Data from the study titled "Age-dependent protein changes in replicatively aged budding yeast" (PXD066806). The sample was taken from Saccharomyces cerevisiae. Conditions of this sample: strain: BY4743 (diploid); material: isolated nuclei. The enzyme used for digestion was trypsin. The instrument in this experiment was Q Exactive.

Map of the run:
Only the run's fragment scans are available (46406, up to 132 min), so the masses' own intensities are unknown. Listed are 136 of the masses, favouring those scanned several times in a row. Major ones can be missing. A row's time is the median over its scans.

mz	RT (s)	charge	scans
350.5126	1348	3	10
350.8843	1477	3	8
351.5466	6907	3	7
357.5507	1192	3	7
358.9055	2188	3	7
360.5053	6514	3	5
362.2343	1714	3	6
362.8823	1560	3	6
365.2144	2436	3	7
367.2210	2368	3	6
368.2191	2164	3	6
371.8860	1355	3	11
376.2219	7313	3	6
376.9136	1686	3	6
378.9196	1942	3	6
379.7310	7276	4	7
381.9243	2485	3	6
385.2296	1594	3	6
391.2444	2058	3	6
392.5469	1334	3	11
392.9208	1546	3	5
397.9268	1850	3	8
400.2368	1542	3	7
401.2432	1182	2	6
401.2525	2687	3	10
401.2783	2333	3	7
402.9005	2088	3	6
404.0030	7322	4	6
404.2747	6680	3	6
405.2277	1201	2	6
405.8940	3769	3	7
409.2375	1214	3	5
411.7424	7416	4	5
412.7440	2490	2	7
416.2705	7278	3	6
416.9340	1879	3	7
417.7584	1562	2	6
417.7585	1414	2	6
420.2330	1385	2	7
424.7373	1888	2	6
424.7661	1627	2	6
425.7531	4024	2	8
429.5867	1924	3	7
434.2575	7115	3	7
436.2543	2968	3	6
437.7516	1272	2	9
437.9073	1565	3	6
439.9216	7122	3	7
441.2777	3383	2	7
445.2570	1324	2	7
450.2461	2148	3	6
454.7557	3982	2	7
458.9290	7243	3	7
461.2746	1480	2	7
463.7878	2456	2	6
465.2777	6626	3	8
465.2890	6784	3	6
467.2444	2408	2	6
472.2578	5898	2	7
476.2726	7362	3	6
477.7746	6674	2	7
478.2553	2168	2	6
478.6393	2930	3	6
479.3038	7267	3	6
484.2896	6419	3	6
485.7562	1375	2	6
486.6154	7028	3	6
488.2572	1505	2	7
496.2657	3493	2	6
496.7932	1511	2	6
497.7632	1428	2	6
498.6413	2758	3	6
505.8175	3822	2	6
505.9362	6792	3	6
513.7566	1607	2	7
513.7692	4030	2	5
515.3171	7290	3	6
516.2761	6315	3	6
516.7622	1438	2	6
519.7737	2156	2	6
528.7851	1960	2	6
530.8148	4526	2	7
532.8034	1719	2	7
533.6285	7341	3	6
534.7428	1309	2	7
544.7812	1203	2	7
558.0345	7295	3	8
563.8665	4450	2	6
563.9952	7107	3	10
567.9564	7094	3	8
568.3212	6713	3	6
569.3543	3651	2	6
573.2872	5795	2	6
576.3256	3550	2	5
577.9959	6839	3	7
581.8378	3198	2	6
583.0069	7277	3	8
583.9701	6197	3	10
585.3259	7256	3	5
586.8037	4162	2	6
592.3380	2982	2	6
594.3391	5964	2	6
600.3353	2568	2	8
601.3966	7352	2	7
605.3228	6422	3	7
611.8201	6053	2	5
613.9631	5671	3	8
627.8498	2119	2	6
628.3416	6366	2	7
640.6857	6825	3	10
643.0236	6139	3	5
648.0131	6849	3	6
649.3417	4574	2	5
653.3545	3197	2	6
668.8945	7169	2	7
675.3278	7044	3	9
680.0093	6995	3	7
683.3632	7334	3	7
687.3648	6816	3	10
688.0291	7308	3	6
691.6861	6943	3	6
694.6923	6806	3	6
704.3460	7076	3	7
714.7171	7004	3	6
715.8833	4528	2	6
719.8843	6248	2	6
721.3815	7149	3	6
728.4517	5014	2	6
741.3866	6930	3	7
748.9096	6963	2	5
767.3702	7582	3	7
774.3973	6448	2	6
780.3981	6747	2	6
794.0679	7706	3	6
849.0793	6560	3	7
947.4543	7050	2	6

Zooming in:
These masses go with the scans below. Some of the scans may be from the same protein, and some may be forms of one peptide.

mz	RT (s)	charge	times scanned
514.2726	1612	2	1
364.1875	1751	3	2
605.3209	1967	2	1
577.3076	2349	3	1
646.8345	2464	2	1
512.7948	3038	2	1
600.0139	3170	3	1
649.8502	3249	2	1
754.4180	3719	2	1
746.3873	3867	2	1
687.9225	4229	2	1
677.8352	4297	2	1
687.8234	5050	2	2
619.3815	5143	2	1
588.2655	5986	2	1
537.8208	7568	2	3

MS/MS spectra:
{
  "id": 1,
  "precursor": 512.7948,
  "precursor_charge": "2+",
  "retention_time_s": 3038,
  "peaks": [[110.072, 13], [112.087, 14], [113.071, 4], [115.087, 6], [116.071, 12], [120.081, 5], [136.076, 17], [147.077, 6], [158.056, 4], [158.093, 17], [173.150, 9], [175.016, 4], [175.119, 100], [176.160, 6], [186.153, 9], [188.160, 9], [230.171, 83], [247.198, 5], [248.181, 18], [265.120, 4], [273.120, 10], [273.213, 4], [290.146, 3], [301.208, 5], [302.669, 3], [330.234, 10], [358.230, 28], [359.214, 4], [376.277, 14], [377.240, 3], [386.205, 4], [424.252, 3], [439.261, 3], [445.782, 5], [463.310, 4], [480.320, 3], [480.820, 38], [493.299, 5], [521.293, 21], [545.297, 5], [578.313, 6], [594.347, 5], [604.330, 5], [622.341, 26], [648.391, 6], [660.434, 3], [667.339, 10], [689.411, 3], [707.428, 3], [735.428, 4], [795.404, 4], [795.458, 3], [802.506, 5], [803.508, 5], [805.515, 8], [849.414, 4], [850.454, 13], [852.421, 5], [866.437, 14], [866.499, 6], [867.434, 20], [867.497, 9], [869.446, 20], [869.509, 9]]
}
Call: none found

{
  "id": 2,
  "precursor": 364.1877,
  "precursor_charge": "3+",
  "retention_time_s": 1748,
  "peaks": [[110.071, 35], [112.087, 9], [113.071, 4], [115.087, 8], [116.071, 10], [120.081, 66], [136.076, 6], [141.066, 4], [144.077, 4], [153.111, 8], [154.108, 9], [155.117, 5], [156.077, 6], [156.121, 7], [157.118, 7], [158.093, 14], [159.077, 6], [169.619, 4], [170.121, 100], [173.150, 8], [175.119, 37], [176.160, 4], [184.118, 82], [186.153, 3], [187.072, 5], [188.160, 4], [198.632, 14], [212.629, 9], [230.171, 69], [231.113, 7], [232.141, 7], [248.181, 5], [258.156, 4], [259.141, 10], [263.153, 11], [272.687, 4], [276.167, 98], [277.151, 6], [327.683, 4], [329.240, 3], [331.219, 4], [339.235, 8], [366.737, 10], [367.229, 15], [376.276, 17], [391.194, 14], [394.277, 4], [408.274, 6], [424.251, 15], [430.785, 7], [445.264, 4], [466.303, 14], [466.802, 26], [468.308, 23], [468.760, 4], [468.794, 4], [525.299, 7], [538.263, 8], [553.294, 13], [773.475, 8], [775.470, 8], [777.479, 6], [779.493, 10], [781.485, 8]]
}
Call: [TMT6plex]-HGEFDTR
How sure: 0.99
Source protein: Elongator complex protein 1 (IKI3, Q06706)
Assigned peaks:
110.071: immonium H
112.087: immonium R-NH3
120.081: immonium F
158.093: y1-NH3
159.077: int GE-CO
175.119: y1
184.118: b1 2+
187.072: int GE
212.629: b2 2+
230.171: whole tag
258.156: y2-H2O
259.141: y2-NH3
276.167: y2
277.151: b3 2+
339.235: a1
367.229: b1
391.194: y3
424.251: b2
525.299: a3
538.263: y4
553.294: b3

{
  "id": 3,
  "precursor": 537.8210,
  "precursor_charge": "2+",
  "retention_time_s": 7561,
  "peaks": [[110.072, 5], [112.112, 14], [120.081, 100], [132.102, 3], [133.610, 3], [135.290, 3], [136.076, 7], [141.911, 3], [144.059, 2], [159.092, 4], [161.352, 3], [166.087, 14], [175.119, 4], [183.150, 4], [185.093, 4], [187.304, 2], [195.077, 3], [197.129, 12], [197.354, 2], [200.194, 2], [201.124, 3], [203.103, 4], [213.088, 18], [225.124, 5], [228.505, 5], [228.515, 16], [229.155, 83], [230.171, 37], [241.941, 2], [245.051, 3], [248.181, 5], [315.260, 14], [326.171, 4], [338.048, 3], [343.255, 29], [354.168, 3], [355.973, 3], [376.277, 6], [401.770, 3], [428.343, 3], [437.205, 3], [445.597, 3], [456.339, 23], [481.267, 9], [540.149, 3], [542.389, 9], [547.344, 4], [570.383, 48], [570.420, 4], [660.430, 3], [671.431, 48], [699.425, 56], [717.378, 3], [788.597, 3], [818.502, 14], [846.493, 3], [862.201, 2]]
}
Call: [TMT6plex]-ILNEFPL
How sure: 0.98
Source protein: Dihydroorotate dehydrogenase (fumarate) (URA1, P28272)
Assigned peaks:
120.081: immonium F
132.102: y1
229.155: y2
230.171: whole tag
315.260: a1
343.255: b1
428.343: a2
456.339: b2
542.389: a3
570.383: b3
671.431: a4
699.425: b4
818.502: a5
846.493: b5

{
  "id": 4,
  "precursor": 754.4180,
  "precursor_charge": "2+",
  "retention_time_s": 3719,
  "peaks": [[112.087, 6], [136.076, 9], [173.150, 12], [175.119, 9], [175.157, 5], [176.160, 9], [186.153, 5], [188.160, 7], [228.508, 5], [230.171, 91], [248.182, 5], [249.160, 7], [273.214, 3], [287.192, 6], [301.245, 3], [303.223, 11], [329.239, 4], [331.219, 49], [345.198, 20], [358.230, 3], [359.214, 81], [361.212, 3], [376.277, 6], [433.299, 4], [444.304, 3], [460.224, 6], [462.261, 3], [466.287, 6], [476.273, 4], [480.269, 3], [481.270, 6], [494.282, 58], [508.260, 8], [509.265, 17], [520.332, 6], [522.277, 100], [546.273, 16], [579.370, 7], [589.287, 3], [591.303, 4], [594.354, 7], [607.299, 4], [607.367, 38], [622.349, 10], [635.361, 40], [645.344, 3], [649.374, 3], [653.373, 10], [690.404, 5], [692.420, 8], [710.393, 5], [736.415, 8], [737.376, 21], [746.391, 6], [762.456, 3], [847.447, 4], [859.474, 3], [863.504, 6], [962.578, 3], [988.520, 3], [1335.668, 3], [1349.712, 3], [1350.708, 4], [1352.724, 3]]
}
Call: [TMT6plex]-SNDVTLESGK[TMT6plex]
How sure: 0.90
Source protein: DNA mismatch repair protein MSH2 (MSH2, P25847)
Assigned peaks:
230.171: whole tag
376.277: y1
433.299: y2
520.332: y3
546.273: b3
645.344: b4
649.374: y4
746.391: b5
762.456: y5
859.474: b6
863.504: y6
962.578: y7
988.520: b7

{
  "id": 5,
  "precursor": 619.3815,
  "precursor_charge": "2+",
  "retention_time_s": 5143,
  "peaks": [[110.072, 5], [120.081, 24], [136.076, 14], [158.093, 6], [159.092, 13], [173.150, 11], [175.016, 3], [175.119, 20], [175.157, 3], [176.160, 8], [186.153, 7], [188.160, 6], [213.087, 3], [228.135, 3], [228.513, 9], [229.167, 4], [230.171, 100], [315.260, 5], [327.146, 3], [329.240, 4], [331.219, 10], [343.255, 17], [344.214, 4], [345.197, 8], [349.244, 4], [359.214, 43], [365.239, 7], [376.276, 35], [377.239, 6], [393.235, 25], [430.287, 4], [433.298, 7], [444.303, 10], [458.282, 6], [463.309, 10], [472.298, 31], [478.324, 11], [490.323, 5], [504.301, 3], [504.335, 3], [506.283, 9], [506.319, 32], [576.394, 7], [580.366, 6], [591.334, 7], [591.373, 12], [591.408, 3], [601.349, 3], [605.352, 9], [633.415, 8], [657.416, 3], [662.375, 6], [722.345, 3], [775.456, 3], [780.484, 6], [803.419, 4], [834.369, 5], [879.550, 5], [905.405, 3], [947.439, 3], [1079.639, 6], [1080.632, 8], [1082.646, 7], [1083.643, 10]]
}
Call: [TMT6plex]-EVFGISK[TMT6plex]
How sure: 0.90
Source protein: Imitation switch two complex protein 1 (ITC1, P53125)
Assigned peaks:
120.081: immonium F
230.171: whole tag
331.219: a1
359.214: b1
376.276: y1
430.287: a2
458.282: b2
463.309: y2
576.394: y3
605.352: b3
633.415: y4
662.375: b4
775.456: b5
780.484: y5
879.550: y6

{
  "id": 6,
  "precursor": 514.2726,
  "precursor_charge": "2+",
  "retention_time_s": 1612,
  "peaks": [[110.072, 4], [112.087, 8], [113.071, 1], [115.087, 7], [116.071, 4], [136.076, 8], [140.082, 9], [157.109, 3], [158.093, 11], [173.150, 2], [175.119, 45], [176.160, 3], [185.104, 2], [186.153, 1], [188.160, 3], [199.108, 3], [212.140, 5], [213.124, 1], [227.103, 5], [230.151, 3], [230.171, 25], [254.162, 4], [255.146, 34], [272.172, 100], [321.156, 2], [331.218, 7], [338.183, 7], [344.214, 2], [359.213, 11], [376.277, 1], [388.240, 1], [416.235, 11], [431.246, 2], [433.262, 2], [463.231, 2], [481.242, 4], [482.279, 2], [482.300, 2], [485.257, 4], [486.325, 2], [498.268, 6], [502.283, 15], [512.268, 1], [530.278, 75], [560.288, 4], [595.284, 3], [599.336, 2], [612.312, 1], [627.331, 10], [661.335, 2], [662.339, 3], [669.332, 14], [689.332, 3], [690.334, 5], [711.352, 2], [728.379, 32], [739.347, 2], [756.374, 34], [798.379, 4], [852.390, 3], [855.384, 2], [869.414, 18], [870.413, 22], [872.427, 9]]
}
Call: [TMT6plex]-EGNPEPR
How sure: 0.98
Source protein: Dihydroorotate dehydrogenase (fumarate) (URA1, P28272)
Assigned peaks:
112.087: immonium R-NH3
157.109: y1-H2O
158.093: y1-NH3
175.119: y1
199.108: int PE-CO
227.103: int PE
230.171: whole tag
254.162: y2-H2O
255.146: y2-NH3
272.172: y2
331.218: a1
359.213: b1
388.240: a2
416.235: b2
481.242: y4-NH3
498.268: y4
502.283: a3
512.268: b3-H2O
530.278: b3
595.284: y5-NH3
599.336: a4
612.312: y5
627.331: b4
669.332: y6
728.379: a5
739.347: b5-NH3
756.374: b5

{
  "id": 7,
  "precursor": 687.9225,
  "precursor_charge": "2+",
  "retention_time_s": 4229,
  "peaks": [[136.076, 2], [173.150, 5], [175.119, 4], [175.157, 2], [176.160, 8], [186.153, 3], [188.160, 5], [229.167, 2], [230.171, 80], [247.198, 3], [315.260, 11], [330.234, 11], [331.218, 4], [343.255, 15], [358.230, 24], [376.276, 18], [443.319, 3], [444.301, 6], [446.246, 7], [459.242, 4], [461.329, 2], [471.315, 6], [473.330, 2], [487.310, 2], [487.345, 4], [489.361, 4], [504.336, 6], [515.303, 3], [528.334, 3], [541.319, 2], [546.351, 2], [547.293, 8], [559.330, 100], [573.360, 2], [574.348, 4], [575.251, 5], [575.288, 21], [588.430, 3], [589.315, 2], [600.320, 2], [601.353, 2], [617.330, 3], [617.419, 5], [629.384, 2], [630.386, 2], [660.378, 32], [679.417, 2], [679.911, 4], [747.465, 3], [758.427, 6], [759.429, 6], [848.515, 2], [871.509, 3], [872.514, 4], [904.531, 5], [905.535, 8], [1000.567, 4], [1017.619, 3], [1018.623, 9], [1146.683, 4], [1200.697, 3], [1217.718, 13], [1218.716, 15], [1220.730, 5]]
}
Call: [TMT6plex]-QIGTELQK[TMT6plex]
How sure: 0.99
Source protein: Dihydroorotate dehydrogenase (fumarate) (URA1, P28272)
Assigned peaks:
230.171: whole tag
330.234: a1
358.230: b1
376.276: y1
443.319: a2
471.315: b2
487.310: y2-NH3
504.336: y2
528.334: b3
617.419: y3
629.384: b4
758.427: b5
871.509: b6
904.531: y6
1017.619: y7

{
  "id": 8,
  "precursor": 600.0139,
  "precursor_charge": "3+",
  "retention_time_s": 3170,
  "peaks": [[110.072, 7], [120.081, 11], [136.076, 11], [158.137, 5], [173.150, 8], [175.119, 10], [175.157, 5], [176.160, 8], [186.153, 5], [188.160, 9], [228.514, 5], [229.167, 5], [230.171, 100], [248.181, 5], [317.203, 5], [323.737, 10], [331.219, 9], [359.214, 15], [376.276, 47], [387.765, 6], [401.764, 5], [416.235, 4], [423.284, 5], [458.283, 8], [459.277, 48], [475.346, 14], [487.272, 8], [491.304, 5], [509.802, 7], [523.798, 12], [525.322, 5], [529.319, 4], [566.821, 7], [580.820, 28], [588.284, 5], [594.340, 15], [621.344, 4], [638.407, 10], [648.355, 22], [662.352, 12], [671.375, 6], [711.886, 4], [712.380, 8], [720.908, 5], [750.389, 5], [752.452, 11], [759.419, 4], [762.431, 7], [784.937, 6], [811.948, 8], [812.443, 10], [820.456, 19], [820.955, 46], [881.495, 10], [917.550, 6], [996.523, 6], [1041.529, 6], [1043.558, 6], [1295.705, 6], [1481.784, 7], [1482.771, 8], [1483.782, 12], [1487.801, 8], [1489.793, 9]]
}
Call: [TMT6plex]-SK[TMT6plex]QDENYVK[TMT6plex]
How sure: 0.99
Source protein: GDP-Man:Man(3)GlcNAc(2)-PP-Dol alpha-1,2-mannosyltransferase (ALG11, P53954)
Assigned peaks:
136.076: immonium Y
230.171: whole tag
317.203: b1
376.276: y1
401.764: b3 2+
459.277: b4 2+
475.346: y2
523.798: b5 2+
580.820: b6 2+
594.340: precursor-NH3 3+
638.407: y3
662.352: b7 2+
711.886: b8 2+
752.452: y4
881.495: y5
917.550: b4
996.523: y6

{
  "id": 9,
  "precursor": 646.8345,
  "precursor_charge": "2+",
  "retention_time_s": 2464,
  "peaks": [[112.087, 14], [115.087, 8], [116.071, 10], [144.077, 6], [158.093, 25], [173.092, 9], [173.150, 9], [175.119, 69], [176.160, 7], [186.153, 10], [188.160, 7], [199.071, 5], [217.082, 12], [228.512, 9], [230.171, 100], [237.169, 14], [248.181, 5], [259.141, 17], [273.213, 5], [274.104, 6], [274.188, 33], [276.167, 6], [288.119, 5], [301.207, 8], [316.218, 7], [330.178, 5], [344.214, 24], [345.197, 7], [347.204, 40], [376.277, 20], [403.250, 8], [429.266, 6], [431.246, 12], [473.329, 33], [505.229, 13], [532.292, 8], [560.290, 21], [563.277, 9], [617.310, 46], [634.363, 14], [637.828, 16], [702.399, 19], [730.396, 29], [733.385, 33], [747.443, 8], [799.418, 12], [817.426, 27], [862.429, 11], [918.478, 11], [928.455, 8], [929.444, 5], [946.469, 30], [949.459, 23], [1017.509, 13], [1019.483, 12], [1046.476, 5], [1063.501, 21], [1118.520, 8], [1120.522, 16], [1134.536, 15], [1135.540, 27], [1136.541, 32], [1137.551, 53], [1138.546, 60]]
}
Call: [TMT6plex]-NSEGISEATR
How sure: 0.99
Source protein: Imitation switch two complex protein 1 (ITC1, P53125)
Assigned peaks:
112.087: immonium R-NH3
158.093: y1-NH3
173.092: int AT
175.119: y1
199.071: int SE-H2O
217.082: int SE
230.171: whole tag
259.141: y2-NH3
274.104: int SEG
276.167: y2
288.119: int SEA
316.218: a1
330.178: y3-NH3
344.214: b1
347.204: y3
403.250: a2
431.246: b2
532.292: a3
560.290: b3
563.277: y5
617.310: b4
637.828: precursor-H2O 2+
702.399: a5
730.396: b5
733.385: y7
799.418: b6-H2O
817.426: b6
862.429: y8
918.478: a7
928.455: b7-H2O
929.444: b7-NH3
946.469: b7
949.459: y9
1017.509: b8

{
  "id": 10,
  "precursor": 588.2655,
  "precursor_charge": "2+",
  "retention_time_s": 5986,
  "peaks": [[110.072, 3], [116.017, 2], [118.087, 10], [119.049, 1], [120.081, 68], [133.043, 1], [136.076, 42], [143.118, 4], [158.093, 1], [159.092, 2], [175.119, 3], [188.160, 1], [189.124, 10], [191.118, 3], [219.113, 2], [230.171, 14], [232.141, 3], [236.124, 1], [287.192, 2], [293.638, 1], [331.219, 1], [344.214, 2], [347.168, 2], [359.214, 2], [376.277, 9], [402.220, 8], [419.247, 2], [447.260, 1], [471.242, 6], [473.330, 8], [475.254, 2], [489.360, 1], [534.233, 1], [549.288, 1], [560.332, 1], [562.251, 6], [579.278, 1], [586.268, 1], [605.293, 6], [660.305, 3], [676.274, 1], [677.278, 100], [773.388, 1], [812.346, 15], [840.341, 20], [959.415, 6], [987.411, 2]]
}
Call: [TMT6plex]-GDC[Carbamidomethyl]DYFAV
How sure: 0.99
Source protein: Elongator complex protein 1 (IKI3, Q06706)
Assigned peaks:
118.087: y1
120.081: immonium F
133.043: immonium C(cam)
136.076: immonium Y
189.124: y2
191.118: int FA-CO
219.113: int FA
230.171: whole tag
287.192: b1
402.220: b2
562.251: b3
677.278: b4
812.346: a5
840.341: b5
959.415: a6
987.411: b6

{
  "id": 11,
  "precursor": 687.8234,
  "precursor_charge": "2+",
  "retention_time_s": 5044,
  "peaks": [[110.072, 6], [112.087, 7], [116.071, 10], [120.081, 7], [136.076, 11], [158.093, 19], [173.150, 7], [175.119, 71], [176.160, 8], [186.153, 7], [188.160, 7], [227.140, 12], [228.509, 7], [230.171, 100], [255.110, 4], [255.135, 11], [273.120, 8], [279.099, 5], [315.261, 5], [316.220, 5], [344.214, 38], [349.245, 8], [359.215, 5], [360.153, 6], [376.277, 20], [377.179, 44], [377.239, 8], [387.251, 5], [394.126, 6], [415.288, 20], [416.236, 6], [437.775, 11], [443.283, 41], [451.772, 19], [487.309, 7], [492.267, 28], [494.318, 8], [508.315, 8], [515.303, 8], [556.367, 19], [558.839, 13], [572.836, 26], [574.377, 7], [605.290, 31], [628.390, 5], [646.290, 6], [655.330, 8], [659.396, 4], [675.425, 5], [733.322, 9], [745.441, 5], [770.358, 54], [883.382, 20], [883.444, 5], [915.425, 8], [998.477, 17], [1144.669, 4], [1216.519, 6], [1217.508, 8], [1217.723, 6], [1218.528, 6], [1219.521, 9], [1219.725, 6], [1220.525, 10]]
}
Call: [TMT6plex]-FDYDLDSDR
How sure: 0.99
Source protein: GDP-Man:Man(3)GlcNAc(2)-PP-Dol alpha-1,2-mannosyltransferase (ALG11, P53954)
Assigned peaks:
112.087: immonium R-NH3
120.081: immonium F
136.076: immonium Y
158.093: y1-NH3
175.119: y1
230.171: whole tag
273.120: y2-NH3
349.245: a1
360.153: y3-NH3
377.179: y3
377.239: b1
394.126: int DYD
492.267: b2
605.290: y5
655.330: b3
770.358: b4
883.382: y7
883.444: b5
998.477: b6

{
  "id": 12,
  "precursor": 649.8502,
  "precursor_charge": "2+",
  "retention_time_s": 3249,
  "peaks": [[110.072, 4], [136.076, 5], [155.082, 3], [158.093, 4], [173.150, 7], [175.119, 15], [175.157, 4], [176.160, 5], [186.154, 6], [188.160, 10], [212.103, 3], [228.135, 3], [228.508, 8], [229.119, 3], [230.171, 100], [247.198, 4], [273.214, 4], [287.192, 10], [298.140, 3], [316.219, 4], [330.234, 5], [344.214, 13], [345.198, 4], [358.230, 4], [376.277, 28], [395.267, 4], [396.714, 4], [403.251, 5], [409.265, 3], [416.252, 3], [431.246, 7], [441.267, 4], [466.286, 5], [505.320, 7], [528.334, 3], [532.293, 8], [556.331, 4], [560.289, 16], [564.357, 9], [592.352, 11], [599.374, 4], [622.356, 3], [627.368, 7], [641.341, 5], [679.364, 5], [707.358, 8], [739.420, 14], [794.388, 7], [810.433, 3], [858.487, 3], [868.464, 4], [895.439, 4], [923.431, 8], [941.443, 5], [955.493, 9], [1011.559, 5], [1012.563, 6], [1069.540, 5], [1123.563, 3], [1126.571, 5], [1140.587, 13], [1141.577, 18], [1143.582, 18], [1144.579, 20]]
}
Call: [TMT6plex]-NSEFSEK[TMT6plex]
How sure: 0.90
Source protein: DNA mismatch repair protein MSH2 (MSH2, P25847)
Assigned peaks:
230.171: whole tag
316.219: a1
344.214: b1
376.277: y1
403.251: a2
431.246: b2
505.320: y2
532.293: a3
560.289: b3
592.352: y3
641.341: precursor-NH3 2+
679.364: a4
707.358: b4
739.420: y4
794.388: b5
868.464: y5
895.439: a6
923.431: b6
955.493: y6

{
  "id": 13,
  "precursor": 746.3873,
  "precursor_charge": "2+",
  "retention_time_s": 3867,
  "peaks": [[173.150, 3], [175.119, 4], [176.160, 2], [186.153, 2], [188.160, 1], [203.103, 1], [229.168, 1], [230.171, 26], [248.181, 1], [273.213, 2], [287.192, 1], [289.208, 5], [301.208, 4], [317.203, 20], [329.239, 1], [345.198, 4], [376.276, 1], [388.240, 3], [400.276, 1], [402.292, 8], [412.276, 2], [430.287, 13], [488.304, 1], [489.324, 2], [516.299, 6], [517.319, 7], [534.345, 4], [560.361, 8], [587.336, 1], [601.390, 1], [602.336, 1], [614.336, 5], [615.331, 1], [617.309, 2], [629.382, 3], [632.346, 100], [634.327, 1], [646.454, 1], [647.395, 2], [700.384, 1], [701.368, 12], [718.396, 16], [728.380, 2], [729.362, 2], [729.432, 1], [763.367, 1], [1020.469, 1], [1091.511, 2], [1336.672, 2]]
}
Call: [TMT6plex]-STSEEQEALLR
How sure: 0.90
Source protein: Transcription regulatory protein SNF2 (SNF2, P22082)
Assigned peaks:
175.119: y1
230.171: whole tag
289.208: a1
317.203: b1
634.327: b4
729.432: y6
763.367: b5
1020.469: b7
1091.511: b8

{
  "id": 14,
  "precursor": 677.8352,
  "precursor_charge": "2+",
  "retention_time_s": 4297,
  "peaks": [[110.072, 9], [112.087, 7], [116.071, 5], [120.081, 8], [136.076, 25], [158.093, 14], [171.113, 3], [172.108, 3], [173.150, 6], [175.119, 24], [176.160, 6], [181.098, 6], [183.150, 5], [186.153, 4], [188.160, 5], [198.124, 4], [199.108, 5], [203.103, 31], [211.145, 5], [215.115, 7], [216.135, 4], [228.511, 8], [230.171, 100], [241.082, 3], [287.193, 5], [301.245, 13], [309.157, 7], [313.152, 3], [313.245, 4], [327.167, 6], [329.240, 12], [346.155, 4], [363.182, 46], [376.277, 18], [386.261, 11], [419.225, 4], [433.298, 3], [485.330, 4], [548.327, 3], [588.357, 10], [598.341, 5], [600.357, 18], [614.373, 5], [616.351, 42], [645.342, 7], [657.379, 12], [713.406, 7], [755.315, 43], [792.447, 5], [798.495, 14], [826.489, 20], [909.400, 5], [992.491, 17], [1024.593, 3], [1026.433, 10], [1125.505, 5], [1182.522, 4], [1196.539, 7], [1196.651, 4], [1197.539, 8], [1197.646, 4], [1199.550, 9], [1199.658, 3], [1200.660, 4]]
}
Call: [TMT6plex]-VGVDGYGDMGR
How sure: 0.99
Source protein: Vacuolar amino acid transporter 3 (AVT3, P36062)
Assigned peaks:
112.087: immonium R-NH3
136.076: immonium Y
158.093: y1-NH3
175.119: y1
215.115: y2-NH3
230.171: whole tag
301.245: a1
329.240: b1
346.155: y3-NH3
363.182: y3
386.261: b2
485.330: b3
600.357: b4
657.379: b5
755.315: y7
992.491: b8
1026.433: y10

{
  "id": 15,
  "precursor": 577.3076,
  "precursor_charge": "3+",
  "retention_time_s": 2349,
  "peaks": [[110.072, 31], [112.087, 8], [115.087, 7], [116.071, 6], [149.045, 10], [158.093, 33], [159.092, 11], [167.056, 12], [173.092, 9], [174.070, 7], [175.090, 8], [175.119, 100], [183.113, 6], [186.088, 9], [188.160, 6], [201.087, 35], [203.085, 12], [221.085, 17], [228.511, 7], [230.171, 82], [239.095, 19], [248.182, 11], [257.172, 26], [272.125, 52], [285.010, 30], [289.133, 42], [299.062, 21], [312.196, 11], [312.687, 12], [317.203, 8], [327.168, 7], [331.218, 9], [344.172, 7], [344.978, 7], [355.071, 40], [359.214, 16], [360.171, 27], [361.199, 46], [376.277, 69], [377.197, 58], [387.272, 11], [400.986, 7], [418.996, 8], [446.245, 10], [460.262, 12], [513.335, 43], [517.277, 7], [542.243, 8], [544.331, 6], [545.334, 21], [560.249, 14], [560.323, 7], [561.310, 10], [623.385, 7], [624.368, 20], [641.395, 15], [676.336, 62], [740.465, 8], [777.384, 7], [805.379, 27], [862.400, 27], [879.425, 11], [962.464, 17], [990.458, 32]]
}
Call: [TMT6plex]-ETTDEGQVQHK[TMT6plex]
How sure: 0.99
Source protein: 3-ketodihydrosphingosine reductase TSC10 (TSC10, P38342)
Assigned peaks:
110.072: immonium H
230.171: whole tag
257.172: y2 2+
312.687: y3-NH3 2+
331.218: a1
359.214: b1
376.277: y1
460.262: b2
513.335: y2
561.310: b3
623.385: y3-H2O
624.368: y3-NH3
641.395: y3
676.336: b4
740.465: y4
777.384: a5
805.379: b5
862.400: b6
962.464: a7
990.458: b7

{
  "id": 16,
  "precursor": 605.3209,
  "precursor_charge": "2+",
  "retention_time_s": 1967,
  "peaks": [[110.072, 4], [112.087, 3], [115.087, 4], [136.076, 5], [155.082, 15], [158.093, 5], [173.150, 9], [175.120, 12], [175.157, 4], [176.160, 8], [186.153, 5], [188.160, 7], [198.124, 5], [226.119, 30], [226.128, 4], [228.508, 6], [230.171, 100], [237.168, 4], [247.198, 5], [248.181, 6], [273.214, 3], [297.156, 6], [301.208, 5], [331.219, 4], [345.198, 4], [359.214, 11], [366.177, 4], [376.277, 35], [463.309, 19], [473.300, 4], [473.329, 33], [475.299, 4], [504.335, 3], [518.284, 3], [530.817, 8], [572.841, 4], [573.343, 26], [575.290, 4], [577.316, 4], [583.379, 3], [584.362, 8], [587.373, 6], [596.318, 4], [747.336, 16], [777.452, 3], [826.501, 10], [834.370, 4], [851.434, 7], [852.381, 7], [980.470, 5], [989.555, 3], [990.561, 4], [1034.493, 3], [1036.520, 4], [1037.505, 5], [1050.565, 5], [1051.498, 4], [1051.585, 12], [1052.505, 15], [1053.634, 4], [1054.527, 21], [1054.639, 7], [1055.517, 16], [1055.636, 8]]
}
Call: not identified

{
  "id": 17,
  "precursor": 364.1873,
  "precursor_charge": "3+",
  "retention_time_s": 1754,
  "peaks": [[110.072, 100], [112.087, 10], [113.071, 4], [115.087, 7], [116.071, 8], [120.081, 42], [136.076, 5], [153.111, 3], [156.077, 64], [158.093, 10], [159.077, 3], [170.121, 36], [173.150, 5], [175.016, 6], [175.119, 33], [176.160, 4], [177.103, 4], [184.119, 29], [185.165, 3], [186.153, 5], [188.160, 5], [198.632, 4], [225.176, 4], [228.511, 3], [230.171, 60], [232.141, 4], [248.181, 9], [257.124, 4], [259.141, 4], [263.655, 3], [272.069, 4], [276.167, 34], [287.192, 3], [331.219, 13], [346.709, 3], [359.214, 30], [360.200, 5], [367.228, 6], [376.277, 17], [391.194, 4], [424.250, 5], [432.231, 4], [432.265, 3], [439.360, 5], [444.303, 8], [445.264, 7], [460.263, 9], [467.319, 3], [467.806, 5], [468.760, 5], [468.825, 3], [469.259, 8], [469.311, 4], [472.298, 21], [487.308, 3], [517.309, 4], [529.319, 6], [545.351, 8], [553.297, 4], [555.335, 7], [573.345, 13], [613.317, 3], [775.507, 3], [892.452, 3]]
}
Same precursor as scan 2 and at about the same time. Shared peaks include that scan's b1, b1 2+, b2, b3, y1, y2 and y3.
Call: [TMT6plex]-HGEFDTR
How sure: 0.98
Source protein: Elongator complex protein 1 (IKI3, Q06706)
Assigned peaks:
110.072: immonium H
112.087: immonium R-NH3
120.081: immonium F
158.093: y1-NH3
175.119: y1
184.119: b1 2+
230.171: whole tag
259.141: y2-NH3
276.167: y2
367.228: b1
391.194: y3
424.250: b2
553.297: b3

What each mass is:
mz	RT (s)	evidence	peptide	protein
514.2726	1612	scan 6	[TMT6plex]-EGNPEPR	URA1
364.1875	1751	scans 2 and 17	[TMT6plex]-HGEFDTR	IKI3
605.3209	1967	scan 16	unknown	-
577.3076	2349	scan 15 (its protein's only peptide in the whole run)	[TMT6plex]-ETTDEGQVQHK[TMT6plex]	TSC10 (rests on one peptide)
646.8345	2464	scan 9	[TMT6plex]-NSEGISEATR	ITC1
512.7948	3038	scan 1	unknown	-
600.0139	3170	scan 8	[TMT6plex]-SK[TMT6plex]QDENYVK[TMT6plex]	ALG11
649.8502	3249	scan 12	[TMT6plex]-NSEFSEK[TMT6plex]	MSH2
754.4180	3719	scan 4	[TMT6plex]-SNDVTLESGK[TMT6plex]	MSH2
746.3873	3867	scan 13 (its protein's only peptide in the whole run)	[TMT6plex]-STSEEQEALLR	SNF2 (rests on one peptide)
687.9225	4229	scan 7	[TMT6plex]-QIGTELQK[TMT6plex]	URA1
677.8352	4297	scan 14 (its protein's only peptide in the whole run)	[TMT6plex]-VGVDGYGDMGR	AVT3 (rests on one peptide)
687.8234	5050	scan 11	[TMT6plex]-FDYDLDSDR	ALG11
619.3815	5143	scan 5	[TMT6plex]-EVFGISK[TMT6plex]	ITC1
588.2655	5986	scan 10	[TMT6plex]-GDC[Carbamidomethyl]DYFAV	IKI3
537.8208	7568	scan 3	[TMT6plex]-ILNEFPL	URA1

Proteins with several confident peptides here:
- Scans 2, 10 and 17: 2 peptides of Elongator complex protein 1 (IKI3, Q06706). These scans cover residues 257-264 and 344-350 of its 1349 residues.
- Scans 3, 6 and 7: 3 peptides of Dihydroorotate dehydrogenase (fumarate) (URA1, P28272). These scans cover residues 54-60, 183-189 and 272-279 of its 314 residues.
- Scans 4 and 12: 2 peptides of DNA mismatch repair protein MSH2 (MSH2, P25847). These scans cover residues 229-235 and 671-680 of its 964 residues.
- Scans 5 and 9: 2 peptides of Imitation switch two complex protein 1 (ITC1, P53125). These scans cover residues 945-961 of its 1264 residues.
- Scans 8 and 11: 2 peptides of GDP-Man:Man(3)GlcNAc(2)-PP-Dol alpha-1,2-mannosyltransferase (ALG11, P53954). These scans cover residues 133-141 and 352-360 of its 548 residues.